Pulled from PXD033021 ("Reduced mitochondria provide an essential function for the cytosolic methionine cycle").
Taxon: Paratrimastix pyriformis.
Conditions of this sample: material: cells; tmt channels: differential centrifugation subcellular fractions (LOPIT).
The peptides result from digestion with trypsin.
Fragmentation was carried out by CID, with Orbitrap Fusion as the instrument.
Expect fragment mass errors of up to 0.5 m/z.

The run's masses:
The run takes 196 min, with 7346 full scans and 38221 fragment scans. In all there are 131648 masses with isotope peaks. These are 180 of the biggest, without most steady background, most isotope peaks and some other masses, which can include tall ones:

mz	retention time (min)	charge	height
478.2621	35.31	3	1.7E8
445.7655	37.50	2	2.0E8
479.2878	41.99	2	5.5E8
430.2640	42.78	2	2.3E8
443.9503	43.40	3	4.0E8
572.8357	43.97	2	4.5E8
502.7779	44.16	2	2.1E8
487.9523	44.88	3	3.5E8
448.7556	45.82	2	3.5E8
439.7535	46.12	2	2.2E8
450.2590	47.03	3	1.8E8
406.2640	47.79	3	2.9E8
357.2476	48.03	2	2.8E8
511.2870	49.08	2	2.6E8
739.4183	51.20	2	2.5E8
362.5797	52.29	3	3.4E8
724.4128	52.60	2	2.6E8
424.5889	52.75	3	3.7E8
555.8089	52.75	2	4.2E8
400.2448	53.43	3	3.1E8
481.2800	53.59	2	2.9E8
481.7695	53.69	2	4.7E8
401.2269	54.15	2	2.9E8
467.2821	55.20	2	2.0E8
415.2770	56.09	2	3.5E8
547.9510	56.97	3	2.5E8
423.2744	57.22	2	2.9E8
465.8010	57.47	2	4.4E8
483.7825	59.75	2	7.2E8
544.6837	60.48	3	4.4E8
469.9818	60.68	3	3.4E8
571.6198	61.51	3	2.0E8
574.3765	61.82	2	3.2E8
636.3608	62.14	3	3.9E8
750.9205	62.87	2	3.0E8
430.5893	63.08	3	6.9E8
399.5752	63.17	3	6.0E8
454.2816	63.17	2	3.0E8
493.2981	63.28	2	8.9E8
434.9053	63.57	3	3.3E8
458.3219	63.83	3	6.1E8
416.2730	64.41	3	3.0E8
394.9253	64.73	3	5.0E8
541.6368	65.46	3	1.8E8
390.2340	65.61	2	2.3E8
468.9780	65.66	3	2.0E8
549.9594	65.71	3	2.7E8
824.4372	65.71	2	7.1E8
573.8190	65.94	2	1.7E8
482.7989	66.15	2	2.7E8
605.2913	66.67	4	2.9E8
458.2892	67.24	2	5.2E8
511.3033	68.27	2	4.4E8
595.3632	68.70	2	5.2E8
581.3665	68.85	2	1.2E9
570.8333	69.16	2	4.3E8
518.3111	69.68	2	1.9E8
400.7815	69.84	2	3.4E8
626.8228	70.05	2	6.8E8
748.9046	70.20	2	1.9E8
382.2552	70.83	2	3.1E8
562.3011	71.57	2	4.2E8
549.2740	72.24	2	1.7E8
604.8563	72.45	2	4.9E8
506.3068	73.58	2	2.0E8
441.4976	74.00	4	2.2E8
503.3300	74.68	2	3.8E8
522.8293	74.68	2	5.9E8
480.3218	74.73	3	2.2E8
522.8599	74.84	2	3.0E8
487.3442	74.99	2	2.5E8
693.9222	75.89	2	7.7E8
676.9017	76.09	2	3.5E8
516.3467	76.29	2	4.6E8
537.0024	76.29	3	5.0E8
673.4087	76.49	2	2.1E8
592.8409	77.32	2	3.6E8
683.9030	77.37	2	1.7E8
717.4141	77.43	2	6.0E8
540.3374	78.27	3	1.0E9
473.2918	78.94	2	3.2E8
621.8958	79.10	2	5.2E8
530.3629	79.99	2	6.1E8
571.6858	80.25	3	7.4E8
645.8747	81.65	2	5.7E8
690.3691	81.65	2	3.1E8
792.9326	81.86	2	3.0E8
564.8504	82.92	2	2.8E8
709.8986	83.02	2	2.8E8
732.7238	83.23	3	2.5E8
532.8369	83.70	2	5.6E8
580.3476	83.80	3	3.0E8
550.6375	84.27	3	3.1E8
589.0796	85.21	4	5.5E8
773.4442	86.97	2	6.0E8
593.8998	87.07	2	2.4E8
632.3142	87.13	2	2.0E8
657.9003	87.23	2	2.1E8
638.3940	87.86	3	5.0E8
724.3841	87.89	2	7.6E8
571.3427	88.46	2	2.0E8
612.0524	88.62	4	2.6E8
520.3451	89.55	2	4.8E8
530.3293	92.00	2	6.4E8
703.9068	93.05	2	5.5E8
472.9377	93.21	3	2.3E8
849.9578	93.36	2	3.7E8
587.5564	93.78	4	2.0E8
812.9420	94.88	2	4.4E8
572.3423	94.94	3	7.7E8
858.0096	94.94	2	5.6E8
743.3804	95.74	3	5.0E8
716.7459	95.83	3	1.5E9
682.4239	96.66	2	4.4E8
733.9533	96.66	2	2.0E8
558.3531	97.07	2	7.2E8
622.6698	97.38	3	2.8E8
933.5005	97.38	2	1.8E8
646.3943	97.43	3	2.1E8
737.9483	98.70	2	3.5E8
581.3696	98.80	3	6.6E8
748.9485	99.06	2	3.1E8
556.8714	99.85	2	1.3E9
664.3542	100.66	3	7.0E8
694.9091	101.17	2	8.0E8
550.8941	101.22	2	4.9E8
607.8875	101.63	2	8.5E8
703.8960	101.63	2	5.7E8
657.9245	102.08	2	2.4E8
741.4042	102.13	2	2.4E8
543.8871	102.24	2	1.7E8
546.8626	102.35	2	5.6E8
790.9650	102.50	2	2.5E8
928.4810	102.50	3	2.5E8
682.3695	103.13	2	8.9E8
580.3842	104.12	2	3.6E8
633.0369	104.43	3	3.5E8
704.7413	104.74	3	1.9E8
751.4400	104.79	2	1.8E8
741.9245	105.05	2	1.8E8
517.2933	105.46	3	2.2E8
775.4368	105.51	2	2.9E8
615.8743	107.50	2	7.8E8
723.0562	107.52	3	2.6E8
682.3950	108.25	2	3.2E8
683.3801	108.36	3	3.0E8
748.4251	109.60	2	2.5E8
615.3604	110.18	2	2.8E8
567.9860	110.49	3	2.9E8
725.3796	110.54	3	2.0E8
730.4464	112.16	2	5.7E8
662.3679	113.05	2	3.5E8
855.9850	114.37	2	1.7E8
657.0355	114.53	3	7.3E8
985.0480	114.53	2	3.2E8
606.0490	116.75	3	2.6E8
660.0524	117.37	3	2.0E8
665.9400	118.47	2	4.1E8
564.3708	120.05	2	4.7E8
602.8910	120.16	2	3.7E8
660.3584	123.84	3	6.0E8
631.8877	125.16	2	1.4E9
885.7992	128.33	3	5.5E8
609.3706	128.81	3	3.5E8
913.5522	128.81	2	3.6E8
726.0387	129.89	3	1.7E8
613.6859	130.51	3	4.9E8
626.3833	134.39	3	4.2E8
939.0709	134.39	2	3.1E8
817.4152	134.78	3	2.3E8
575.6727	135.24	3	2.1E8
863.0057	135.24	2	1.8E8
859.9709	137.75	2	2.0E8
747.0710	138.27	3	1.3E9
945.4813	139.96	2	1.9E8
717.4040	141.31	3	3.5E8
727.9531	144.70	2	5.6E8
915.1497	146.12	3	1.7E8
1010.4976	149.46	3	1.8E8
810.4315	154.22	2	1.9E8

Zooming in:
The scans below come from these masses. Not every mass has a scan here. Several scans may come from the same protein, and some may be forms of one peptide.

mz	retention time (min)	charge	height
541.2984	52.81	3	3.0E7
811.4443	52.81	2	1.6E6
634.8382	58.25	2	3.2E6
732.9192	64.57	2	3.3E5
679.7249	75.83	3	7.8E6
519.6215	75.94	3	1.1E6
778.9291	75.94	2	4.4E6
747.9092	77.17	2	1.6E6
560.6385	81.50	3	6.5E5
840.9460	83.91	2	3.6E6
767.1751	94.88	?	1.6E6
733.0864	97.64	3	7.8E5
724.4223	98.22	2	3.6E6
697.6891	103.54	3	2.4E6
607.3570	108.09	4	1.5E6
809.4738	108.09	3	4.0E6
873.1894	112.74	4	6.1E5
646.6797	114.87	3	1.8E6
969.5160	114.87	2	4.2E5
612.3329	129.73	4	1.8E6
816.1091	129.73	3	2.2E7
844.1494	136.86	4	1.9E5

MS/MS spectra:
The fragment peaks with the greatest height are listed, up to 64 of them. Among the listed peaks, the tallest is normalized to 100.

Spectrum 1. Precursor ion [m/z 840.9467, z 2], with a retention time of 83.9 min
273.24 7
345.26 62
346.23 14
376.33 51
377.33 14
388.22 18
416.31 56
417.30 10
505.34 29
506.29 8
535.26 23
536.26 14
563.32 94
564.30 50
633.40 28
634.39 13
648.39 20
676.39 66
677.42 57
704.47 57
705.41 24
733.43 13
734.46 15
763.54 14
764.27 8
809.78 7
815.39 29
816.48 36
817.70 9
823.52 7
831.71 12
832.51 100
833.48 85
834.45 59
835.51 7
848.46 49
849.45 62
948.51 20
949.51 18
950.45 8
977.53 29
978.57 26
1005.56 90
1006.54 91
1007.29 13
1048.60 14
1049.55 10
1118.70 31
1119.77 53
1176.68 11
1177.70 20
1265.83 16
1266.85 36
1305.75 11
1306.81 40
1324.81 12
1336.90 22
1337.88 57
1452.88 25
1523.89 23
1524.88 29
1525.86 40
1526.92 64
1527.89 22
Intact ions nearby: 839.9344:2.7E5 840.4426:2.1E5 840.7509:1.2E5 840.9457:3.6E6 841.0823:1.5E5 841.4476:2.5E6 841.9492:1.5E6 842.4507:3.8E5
Hits: {"(tmt)-DAFIGDEAQQ(deam)K(tmt)": 0.95, "(tmt)-DAFIGDEAQ(deam)QK(tmt)": 0.05}
Source protein: Actin 2 (PAPYR_5869, A0ABQ8UGT6)
Identified fragments, taking the likeliest candidate: 345.26 = b1+, 376.33 = y1+, 377.33 = y1+ 13C, 388.22 = a2+, 416.31 = b2+, 505.34 = y2+, 506.29 = y2+ 13C, 535.26 = a3+, 563.32 = b3+, 633.40 = y3+, 634.39 = y3+ 13C, 648.39 = a4+, 676.39 = b4+, 704.47 = y4+, 705.41 = y4+ 13C, 733.43 = b5+, 816.48 = y5-NH3+, 833.48 = y5+, 834.45 = y5+ 13C, 848.46 = b6+, 948.51 = y6+, 977.53 = b7+, 1005.56 = y7+, 1048.60 = b8+, 1049.55 = b8+ 13C, 1118.70 = y8+, 1176.68 = b9+, 1265.83 = y9+, 1305.75 = b10+, 1336.90 = y10+

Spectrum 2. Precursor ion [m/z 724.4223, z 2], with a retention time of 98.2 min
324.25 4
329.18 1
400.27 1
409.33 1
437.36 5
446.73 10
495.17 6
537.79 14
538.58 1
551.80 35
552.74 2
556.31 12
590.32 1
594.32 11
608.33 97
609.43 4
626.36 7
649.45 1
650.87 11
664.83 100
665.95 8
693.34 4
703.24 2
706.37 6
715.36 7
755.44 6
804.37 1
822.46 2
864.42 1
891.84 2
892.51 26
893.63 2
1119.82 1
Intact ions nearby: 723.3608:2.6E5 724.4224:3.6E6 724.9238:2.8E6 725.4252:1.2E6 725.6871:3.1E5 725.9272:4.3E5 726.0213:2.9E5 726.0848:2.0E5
Hits: {"(tmt)-VAPEEHPILLT": 0.99}
Source protein: Actin 2 (PAPYR_5869, A0ABQ8UGT6)
Identified fragments: 400.27 = b2+, 446.73 = b6++, 495.17 = b7++, 551.80 = b8++, 556.31 = y5+, 608.33 = b4-H2O+ or b9++, 626.36 = b4+, 664.83 = b10++, 693.34 = y6+, 715.36 = parent-H2O++, 755.44 = b5+, 892.51 = b6+, 893.63 = b6+ 13C

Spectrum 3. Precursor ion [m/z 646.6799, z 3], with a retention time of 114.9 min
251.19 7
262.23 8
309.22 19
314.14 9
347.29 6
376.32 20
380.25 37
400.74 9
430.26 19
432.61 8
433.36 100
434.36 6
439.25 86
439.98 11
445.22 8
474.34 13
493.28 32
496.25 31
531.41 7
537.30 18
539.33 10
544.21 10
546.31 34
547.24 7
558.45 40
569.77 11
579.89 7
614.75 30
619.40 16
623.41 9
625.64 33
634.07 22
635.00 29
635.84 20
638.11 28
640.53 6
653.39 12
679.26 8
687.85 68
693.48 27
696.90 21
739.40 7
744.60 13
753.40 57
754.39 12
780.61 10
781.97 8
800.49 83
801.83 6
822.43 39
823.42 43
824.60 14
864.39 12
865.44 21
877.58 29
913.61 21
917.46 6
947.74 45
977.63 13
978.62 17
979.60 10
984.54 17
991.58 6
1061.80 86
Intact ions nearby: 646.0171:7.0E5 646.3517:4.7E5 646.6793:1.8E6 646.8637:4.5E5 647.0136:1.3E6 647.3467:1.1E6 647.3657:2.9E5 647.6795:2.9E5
Hits: {"(tmt)-C(cam)PEALFNPSM(ox)IGK(tmt)": 0.99}
Source protein: Actin 2 (PAPYR_5869, A0ABQ8UGT6)
Identified fragments: 347.29 = y4++, 376.32 = y1+, 433.36 = y2+, 434.36 = y2+ 13C, 439.25 = y6++, 474.34 = b6++, 496.25 = y7++, 531.41 = b7++, 546.31 = y3+, 547.24 = y3+ 13C, 569.77 = y8++, 579.89 = b8++, 623.41 = b9++, 687.85 = b10-H2O++, 693.48 = y4+, 696.90 = b10++, 744.60 = b11-H2O++, 753.40 = b11++, 780.61 = y5+, 781.97 = b12++, 800.49 = b5+, 877.58 = y6+, 991.58 = y7+

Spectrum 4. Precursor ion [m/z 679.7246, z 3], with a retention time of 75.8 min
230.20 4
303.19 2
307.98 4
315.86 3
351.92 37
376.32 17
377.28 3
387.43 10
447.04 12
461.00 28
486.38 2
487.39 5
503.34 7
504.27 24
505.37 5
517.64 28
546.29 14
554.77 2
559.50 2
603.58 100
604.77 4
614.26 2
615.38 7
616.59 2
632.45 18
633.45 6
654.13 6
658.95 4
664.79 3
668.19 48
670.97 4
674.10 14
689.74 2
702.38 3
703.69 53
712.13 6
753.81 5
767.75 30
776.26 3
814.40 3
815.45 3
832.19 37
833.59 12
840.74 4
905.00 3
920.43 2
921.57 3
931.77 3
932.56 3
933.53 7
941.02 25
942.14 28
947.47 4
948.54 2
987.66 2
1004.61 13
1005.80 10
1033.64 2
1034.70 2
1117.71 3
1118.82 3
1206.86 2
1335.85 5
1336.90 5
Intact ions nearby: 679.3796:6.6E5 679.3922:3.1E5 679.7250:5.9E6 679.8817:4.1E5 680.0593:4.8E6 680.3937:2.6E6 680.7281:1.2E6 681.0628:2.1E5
Hits: {"(tmt)-K(tmt)DAFIGDEAQQK(tmt)": 0.99}
Source protein: Actin 2 (PAPYR_5869, A0ABQ8UGT6)
Identified fragments: 351.92 = b2++, 376.32 = y1+, 377.28 = y1+ 13C, 387.43 = b3++, 461.00 = b4++, 486.38 = y2-H2O+, 487.39 = y2-NH3+, 504.27 = y2+, 505.37 = y2+ 13C, 517.64 = b5++, 546.29 = b6++, 559.50 = a1+, 603.58 = b7++, 615.38 = y3-NH3+, 632.45 = y3+, 633.45 = y3+ 13C, 668.19 = b8++, 674.10 = parent-H2O+++, 702.38 = b2+, 703.69 = b9++ or y4+, 767.75 = b10++, 815.45 = y5-NH3+, 920.43 = b4+, 947.47 = y6+, 948.54 = y6+ 13C, 1004.61 = y7+, 1005.80 = y7+ 13C, 1033.64 = b5+, 1117.71 = y8+, 1335.85 = y10+, 1336.90 = y10+ 13C

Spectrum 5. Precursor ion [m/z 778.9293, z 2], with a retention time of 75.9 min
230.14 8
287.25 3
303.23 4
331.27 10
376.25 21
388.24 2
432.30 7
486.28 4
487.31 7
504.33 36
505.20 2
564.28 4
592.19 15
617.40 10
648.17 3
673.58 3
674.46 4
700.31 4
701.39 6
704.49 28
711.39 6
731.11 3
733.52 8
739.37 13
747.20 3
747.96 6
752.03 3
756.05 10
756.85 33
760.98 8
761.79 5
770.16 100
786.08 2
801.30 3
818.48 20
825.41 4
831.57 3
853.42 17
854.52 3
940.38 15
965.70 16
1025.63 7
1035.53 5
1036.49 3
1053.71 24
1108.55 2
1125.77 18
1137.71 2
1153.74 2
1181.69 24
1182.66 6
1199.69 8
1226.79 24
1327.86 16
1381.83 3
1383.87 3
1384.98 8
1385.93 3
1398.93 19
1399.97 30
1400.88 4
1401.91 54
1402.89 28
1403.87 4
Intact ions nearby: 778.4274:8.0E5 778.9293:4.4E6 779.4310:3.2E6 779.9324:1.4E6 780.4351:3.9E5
Hits: {"(tmt)-TTC(cam)FNSIQK(tmt)": 0.99}
Source protein: Actin 2 (PAPYR_5869, A0ABQ8UGT6)
Identified fragments: 303.23 = a1+, 331.27 = b1+, 376.25 = y1+, 432.30 = b2+, 486.28 = y2-H2O+, 487.31 = y2-NH3+, 504.33 = y2+, 505.20 = y2+ 13C, 564.28 = a3+, 592.19 = b3+, 617.40 = y3+, 704.49 = y4+, 711.39 = a4+, 739.37 = b4+, 770.16 = parent-H2O++, 818.48 = y5+, 825.41 = a5+, 853.42 = b5+, 854.52 = b5+ 13C, 940.38 = b6+, 965.70 = y6+, 1025.63 = a7+, 1035.53 = b7-H2O+, 1053.71 = b7+, 1108.55 = y7-NH3+, 1125.77 = y7+, 1181.69 = b8+, 1182.66 = b8+ 13C, 1226.79 = y8+

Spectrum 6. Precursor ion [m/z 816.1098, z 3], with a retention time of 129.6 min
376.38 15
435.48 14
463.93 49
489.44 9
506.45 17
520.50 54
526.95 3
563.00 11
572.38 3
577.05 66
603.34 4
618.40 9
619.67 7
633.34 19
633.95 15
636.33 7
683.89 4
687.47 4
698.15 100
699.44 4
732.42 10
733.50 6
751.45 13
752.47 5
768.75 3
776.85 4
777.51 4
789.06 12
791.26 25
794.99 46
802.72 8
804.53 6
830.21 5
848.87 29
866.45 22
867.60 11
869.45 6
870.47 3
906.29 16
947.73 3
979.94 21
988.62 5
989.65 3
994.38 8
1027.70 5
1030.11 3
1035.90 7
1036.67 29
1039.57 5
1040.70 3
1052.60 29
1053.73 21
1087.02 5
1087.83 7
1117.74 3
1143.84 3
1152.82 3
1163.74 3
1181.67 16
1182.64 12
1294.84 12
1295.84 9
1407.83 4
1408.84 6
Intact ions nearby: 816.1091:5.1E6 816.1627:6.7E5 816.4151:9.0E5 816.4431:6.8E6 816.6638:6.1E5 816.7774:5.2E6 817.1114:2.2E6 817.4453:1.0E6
Hits: {"(tmt)-YPIEHGIILEWDDM(ox)LK(tmt)": 0.99}
Source protein: Actin 2 (PAPYR_5869, A0ABQ8UGT6)
Identified fragments: 376.38 = y1+, 435.48 = b5++, 463.93 = b6++, 489.44 = y2+, 520.50 = b7++, 526.95 = y6++, 577.05 = b8++, 603.34 = b3+, 618.40 = y3-H2O+, 633.34 = b9++, 636.33 = y3+, 698.15 = b10++, 732.42 = b4+, 751.45 = y4+, 752.47 = y4+ 13C, 791.26 = b11++, 848.87 = b12++, 866.45 = y5+, 867.60 = y5+ 13C, 869.45 = b5+, 870.47 = b5+ 13C, 906.29 = b13++, 979.94 = b14++, 1039.57 = b7+, 1040.70 = b7+ 13C, 1052.60 = y6+, 1053.73 = y6+ 13C, 1152.82 = b8+, 1181.67 = y7+, 1182.64 = y7+ 13C, 1294.84 = y8+, 1295.84 = y8+ 13C, 1407.83 = y9+

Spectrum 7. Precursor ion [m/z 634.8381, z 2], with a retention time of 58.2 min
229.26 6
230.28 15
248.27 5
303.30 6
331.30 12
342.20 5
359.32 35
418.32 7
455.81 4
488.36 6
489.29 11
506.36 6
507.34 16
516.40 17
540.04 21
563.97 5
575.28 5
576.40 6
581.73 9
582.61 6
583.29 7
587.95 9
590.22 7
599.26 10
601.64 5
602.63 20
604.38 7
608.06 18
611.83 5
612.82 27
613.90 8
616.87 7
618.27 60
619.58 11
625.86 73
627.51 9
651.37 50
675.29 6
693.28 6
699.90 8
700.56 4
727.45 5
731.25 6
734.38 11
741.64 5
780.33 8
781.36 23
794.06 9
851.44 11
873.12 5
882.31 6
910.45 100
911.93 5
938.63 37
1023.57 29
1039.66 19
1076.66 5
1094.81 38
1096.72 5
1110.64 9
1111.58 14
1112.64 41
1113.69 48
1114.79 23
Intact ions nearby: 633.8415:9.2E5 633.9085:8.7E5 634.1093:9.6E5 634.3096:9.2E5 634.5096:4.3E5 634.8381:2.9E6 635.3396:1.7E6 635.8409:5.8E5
Hits: {"(tmt)-TSAEYEIAR": 0.99}
Source protein: Actin 2 (PAPYR_5869, A0ABQ8UGT6)
Identified fragments: 229.26 = y2-NH3+, 303.30 = a1+, 331.30 = b1+, 342.20 = y3-NH3+, 359.32 = y3+, 418.32 = b2+, 488.36 = y4+, 489.29 = b3+, 618.27 = b4+, 625.86 = parent-H2O++, 651.37 = y5+, 780.33 = y6+, 781.36 = b5+, 851.44 = y7+, 910.45 = b6+, 938.63 = y8+, 1023.57 = b7+, 1076.66 = b8-H2O+, 1094.81 = b8+

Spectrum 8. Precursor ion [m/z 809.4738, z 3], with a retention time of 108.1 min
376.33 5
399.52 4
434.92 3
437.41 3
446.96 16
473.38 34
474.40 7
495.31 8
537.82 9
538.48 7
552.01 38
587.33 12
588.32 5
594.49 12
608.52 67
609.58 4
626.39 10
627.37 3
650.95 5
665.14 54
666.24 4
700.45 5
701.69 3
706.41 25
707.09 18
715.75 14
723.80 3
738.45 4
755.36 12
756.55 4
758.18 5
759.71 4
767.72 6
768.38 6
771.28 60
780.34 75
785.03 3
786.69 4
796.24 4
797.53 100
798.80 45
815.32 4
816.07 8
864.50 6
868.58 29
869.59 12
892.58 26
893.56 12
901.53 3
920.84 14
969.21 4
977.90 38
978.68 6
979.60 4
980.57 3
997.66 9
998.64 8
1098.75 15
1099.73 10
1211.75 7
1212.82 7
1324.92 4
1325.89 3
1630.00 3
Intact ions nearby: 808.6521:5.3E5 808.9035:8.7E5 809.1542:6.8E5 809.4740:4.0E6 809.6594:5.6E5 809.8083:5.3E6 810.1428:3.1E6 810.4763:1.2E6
Against scan 2, this peptide measures about 978.57 Da heavier. Recurring here: scan 2's b4+, b5+, b6+, b6++, b7++, b8++ and b10++.
Hits: {"(tmt)-VAPEEHPILLTEAPLNPK(tmt)": 0.99}
Source protein: Actin 2 (PAPYR_5869, A0ABQ8UGT6)
Identified fragments: 376.33 = y1+, 399.52 = y5++, 434.92 = y6++, 446.96 = b6++, 473.38 = y2+, 474.40 = y2+ 13C, 495.31 = b7++, 552.01 = b8++, 587.33 = y3+, 588.32 = y3+ 13C, 608.52 = b9++, 626.39 = b4+, 627.37 = b4+ 13C, 665.14 = b10++, 700.45 = y4+, 706.41 = b11-H2O++, 715.75 = b11++, 755.36 = b5+, 756.55 = b5+ 13C, 771.28 = b12-H2O++, 780.34 = b12++, 797.53 = y5+, 868.58 = y6+, 869.59 = y6+ 13C, 892.58 = b6+, 893.56 = b6+ 13C, 920.84 = b15++, 977.90 = b16++, 997.66 = y7+, 998.64 = y7+ 13C, 1098.75 = y8+, 1099.73 = y8+ 13C, 1211.75 = y9+, 1212.82 = y9+ 13C, 1324.92 = y10+, 1325.89 = y10+ 13C, 1630.00 = b13+

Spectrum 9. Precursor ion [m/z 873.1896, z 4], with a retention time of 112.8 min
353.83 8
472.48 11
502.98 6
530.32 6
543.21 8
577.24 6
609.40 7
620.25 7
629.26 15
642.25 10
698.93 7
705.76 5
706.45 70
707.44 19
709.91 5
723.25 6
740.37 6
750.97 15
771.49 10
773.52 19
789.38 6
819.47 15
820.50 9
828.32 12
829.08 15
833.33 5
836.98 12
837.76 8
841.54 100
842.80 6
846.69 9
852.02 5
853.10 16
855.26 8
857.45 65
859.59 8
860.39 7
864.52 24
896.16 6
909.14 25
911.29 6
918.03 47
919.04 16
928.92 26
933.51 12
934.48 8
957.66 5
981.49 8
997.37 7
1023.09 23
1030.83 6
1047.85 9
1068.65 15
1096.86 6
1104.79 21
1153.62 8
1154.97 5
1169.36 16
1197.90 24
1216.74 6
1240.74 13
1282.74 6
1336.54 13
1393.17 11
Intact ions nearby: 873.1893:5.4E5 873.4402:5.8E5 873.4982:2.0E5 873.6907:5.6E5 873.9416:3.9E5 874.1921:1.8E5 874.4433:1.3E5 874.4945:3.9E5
Hits: {"(tmt)-TTGMVM(ox)DSGDGVTHTVPIYEGYNLPHAILR": 0.80, "(tmt)-TTGM(ox)VMDSGDGVTHTVPIYEGYNLPHAILR": 0.20}
Source protein: Actin 2 (PAPYR_5869, A0ABQ8UGT6)
Identified fragments, taking the likeliest candidate: 353.83 = y6++, 472.48 = y4+, 577.24 = y10++, 609.40 = y5+, 620.25 = b4+, 706.45 = y6+, 707.44 = y6+ 13C, 750.97 = y20+++, 789.38 = y21+++, 819.47 = y7+, 820.50 = y7+ 13C, 859.59 = b15-H2O++, 909.14 = b16-H2O++, 918.03 = b16++, 928.92 = y16++, 933.51 = y8+, 934.48 = y8+ 13C, 981.49 = b7+, 997.37 = y17++, 1023.09 = b18++, 1047.85 = y18++, 1068.65 = b8+, 1104.79 = b19++, 1153.62 = y10+, 1169.36 = b20++, 1197.90 = b21++, 1240.74 = b10+, 1282.74 = y11+, 1336.54 = b23++

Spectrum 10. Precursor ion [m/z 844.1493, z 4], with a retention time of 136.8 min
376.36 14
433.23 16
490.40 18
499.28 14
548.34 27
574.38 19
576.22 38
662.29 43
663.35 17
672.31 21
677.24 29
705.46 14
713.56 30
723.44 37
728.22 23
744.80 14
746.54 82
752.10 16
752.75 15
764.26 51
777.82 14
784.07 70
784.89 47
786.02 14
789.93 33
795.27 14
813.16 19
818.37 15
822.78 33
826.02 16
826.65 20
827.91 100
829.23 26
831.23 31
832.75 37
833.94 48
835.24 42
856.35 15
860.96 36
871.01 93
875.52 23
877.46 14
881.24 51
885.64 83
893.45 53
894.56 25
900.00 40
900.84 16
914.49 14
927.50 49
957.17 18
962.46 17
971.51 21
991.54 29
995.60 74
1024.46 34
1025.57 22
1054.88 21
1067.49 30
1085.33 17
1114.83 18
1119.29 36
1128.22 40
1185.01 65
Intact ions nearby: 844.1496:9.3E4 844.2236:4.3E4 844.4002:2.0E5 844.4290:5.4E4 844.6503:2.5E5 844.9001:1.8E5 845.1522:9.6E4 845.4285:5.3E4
Hits: no peptide assigned

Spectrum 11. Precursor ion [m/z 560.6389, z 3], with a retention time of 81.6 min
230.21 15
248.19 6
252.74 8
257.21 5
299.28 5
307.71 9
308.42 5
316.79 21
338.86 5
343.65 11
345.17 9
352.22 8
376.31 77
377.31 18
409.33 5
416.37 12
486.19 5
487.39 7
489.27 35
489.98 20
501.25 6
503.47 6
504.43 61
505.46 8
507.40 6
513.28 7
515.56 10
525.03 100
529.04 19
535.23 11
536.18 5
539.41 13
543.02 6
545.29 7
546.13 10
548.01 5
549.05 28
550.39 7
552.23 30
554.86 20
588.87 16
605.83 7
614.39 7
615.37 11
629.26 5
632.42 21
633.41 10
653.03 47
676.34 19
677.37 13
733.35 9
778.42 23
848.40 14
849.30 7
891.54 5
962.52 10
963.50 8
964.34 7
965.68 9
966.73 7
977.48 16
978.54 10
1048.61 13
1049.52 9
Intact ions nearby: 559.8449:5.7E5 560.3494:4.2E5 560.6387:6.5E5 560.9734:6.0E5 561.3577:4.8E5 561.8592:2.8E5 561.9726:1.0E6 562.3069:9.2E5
Compared with scan 1, the neutral mass is about 0.98 Da lighter. Recurring here: scan 1's b1+, b4+, b5+, b6+, b7+, b8+ and y1+.
Hits: {"(tmt)-DAFIGDEAQQK(tmt)": 0.99}
Source protein: Actin 2 (PAPYR_5869, A0ABQ8UGT6)
Identified fragments: 252.74 = y2++, 316.79 = y3++, 345.17 = b1+, 352.22 = y4++, 376.31 = y1+, 377.31 = y1+ 13C, 487.39 = y2-NH3+, 489.27 = b7++, 504.43 = y2+, 505.46 = y2+ 13C, 525.03 = b8++, 535.23 = a3+, 545.29 = b3-H2O+, 550.39 = y8-H2O++, 554.86 = parent-H2O+++, 588.87 = b9++, 614.39 = y3-H2O+, 615.37 = y3-NH3+, 632.42 = y3+, 633.41 = y3+ 13C, 653.03 = b10++, 676.34 = b4+, 733.35 = b5+, 848.40 = b6+, 849.30 = b6+ 13C, 977.48 = b7+, 978.54 = b7+ 13C, 1048.61 = b8+, 1049.52 = b8+ 13C

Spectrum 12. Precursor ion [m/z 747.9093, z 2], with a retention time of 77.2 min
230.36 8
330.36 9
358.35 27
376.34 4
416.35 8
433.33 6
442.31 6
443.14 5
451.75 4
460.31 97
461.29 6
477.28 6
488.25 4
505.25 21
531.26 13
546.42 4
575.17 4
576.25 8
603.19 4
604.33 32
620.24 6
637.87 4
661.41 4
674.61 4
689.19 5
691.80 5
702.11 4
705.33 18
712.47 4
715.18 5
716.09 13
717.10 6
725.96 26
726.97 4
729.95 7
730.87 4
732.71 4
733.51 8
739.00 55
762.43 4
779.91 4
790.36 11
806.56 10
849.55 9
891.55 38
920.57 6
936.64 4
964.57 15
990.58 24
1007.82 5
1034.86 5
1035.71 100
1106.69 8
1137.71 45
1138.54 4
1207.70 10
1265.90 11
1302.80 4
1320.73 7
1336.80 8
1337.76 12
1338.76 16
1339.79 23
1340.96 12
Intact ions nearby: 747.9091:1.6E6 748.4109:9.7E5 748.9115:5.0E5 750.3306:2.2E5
Hits: {"(tmt)-QFVTGSADATIR": 0.99}
Source protein: WD repeat protein (PAPYR_5491, A0ABQ8UHM2)
Identified fragments: 330.36 = a1+, 358.35 = b1+, 442.31 = y4-H2O+, 460.31 = y4+, 461.29 = y4+ 13C, 488.25 = b2-NH3+, 505.25 = b2+, 604.33 = b3+, 705.33 = b4+, 733.51 = y7+, 739.00 = parent-H2O++, 762.43 = b5+, 790.36 = y8+, 849.55 = b6+, 891.55 = y9+, 920.57 = b7+, 990.58 = y10+, 1035.71 = b8+, 1106.69 = b9+, 1137.71 = y11+, 1138.54 = y11+ 13C, 1207.70 = b10+, 1302.80 = b11-H2O+, 1320.73 = b11+

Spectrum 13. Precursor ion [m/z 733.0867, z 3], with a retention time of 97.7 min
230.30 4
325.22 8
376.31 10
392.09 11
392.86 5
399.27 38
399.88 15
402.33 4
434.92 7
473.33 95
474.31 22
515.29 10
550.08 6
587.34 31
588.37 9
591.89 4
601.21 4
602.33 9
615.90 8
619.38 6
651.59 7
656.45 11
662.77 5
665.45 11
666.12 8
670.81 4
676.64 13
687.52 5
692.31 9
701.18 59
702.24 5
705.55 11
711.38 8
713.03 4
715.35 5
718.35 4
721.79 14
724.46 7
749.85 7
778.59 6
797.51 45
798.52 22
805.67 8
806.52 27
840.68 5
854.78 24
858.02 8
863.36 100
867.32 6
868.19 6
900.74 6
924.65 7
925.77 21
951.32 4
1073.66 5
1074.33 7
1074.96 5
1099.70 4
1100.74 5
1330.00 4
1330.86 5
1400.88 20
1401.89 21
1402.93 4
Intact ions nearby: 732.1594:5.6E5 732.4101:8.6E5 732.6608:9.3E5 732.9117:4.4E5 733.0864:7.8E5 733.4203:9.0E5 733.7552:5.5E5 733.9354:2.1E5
Compared with scan 8, the neutral mass is about 229.16 Da lighter. Recurring here: that scan's y1+, y2+, y3+, y5+, y5++ and y6++. Moved by the same mass, divided by the ion's charge: scan 8's b12++ to 665.45, b13+ to 1400.88, b16++ to 863.36.
Hits: {"VAPEEHPILLTEAPLNPK(tmt)": 0.99}
Source protein: Actin 2 (PAPYR_5869, A0ABQ8UGT6)
Identified fragments: 376.31 = y1+, 399.27 = y5++, 434.92 = y6++, 473.33 = y2+, 474.31 = y2+ 13C, 587.34 = y3+, 588.37 = y3+ 13C, 591.89 = b11-H2O++, 656.45 = b12-H2O++, 665.45 = b12++, 676.64 = y16+++, 701.18 = b13++, 797.51 = y5+, 798.52 = y5+ 13C, 863.36 = b16++, 1099.70 = b10+, 1400.88 = b13+, 1401.89 = b13+ 13C

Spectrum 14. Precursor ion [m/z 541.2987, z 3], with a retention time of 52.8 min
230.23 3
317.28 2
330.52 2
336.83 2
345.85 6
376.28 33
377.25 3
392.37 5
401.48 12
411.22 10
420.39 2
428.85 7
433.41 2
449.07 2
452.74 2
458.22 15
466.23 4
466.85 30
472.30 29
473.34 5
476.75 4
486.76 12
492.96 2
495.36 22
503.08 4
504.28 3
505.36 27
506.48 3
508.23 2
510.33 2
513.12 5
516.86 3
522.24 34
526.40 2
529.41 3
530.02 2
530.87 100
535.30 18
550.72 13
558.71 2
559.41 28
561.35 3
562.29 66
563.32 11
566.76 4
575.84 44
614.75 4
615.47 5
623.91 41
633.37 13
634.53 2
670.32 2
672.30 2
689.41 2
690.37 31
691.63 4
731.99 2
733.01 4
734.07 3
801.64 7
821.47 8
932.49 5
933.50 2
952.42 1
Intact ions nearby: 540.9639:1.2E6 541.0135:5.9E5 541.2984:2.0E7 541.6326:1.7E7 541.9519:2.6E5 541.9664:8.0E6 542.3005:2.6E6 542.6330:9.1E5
Hits: {"NK(tmt)PTMMGAGEK(tmt)": 0.99}
Source protein: Actin 2 (PAPYR_5869, A0ABQ8UGT6)
Identified fragments: 317.28 = y4++, 345.85 = y5++, 376.28 = y1+, 377.25 = y1+ 13C, 392.37 = b5-H2O++, 401.48 = b5++, 411.22 = y6++, 458.22 = b6-NH3++ or b6-H2O++, 466.85 = b6++, 472.30 = b2+, 473.34 = b2+ 13C, 476.75 = y7++, 495.36 = b7++, 505.36 = y2+, 506.48 = y2+ 13C, 522.24 = b8-H2O++ or b8-NH3++, 530.87 = b8++, 535.30 = parent-H2O+++, 550.72 = b9-H2O++ or b9-NH3++, 559.41 = b9++, 562.29 = y3+, 563.32 = y3+ 13C, 566.76 = y9-H2O++, 575.84 = y9++, 623.91 = b10++, 633.37 = y4+, 634.53 = y4+ 13C, 670.32 = b4+, 690.37 = y5+, 821.47 = y6+, 932.49 = b6+, 933.50 = b6+ 13C

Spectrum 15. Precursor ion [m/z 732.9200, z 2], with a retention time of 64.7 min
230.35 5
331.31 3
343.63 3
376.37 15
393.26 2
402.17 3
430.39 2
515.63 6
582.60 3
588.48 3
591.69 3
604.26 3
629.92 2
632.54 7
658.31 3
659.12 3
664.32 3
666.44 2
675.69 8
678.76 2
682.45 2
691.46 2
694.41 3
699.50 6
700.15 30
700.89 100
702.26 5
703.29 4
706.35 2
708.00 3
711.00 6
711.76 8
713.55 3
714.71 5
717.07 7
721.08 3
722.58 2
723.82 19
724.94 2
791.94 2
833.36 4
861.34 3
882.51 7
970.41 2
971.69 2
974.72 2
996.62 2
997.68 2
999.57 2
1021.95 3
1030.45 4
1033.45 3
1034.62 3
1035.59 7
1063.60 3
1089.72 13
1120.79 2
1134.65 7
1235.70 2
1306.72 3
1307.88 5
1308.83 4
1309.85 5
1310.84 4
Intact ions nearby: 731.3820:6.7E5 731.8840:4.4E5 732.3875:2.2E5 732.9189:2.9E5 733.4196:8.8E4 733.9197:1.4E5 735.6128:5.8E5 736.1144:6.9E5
Hits: {"(tmt)-TATESAALDK(tmt)": 0.99}
Source protein: Actin 2 (PAPYR_5869, A0ABQ8UGT6)
Identified fragments: 331.31 = b1+, 376.37 = y1+, 632.54 = b4+, 675.69 = y4+, 723.82 = parent-H2O++, 974.72 = b8+, 1063.60 = y8+, 1089.72 = b9+, 1134.65 = y9+

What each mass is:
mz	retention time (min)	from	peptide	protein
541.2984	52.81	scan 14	NK(tmt)PTMMGAGEK(tmt)	Actin 2 (A0ABQ8UGT6)
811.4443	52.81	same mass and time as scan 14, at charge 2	NK(tmt)PTMMGAGEK(tmt)	Actin 2 (A0ABQ8UGT6)
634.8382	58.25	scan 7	(tmt)-TSAEYEIAR	Actin 2 (A0ABQ8UGT6)
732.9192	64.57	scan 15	(tmt)-TATESAALDK(tmt)	Actin 2 (A0ABQ8UGT6)
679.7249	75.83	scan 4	(tmt)-K(tmt)DAFIGDEAQQK(tmt)	Actin 2 (A0ABQ8UGT6)
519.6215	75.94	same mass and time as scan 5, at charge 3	(tmt)-TTC(cam)FNSIQK(tmt)	Actin 2 (A0ABQ8UGT6)
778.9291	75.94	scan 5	(tmt)-TTC(cam)FNSIQK(tmt)	Actin 2 (A0ABQ8UGT6)
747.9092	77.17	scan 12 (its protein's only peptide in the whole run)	(tmt)-QFVTGSADATIR	WD repeat protein (A0ABQ8UHM2) (rests on one peptide)
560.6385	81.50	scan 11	(tmt)-DAFIGDEAQQK(tmt)	Actin 2 (A0ABQ8UGT6)
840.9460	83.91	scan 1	(tmt)-DAFIGDEAQQ(deam)K(tmt) (site uncertain)	Actin 2 (A0ABQ8UGT6)
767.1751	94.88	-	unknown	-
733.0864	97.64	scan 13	VAPEEHPILLTEAPLNPK(tmt)	Actin 2 (A0ABQ8UGT6)
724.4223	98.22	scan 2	(tmt)-VAPEEHPILLT	Actin 2 (A0ABQ8UGT6)
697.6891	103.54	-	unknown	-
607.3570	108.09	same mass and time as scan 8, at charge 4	(tmt)-VAPEEHPILLTEAPLNPK(tmt)	Actin 2 (A0ABQ8UGT6)
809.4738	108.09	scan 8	(tmt)-VAPEEHPILLTEAPLNPK(tmt)	Actin 2 (A0ABQ8UGT6)
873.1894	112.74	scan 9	(tmt)-TTGMVM(ox)DSGDGVTHTVPIYEGYNLPHAILR (site uncertain)	Actin 2 (A0ABQ8UGT6)
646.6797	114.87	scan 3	(tmt)-C(cam)PEALFNPSM(ox)IGK(tmt)	Actin 2 (A0ABQ8UGT6)
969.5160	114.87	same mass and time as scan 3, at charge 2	(tmt)-C(cam)PEALFNPSM(ox)IGK(tmt)	Actin 2 (A0ABQ8UGT6)
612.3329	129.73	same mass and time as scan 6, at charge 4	(tmt)-YPIEHGIILEWDDM(ox)LK(tmt)	Actin 2 (A0ABQ8UGT6)
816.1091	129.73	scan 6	(tmt)-YPIEHGIILEWDDM(ox)LK(tmt)	Actin 2 (A0ABQ8UGT6)
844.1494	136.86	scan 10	unknown	-

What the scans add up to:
- Scans 1, 2, 3, 4, 5, 6, 7, 8, 9, 11, 13, 14 and 15: 11 peptides of Actin 2 (PAPYR_5869, A0ABQ8UGT6). These scans cover residues 127-148, 156-171, 183-200, 235-264, 289-297, 316-325, 344-356 and 363-371 of its 462 residues.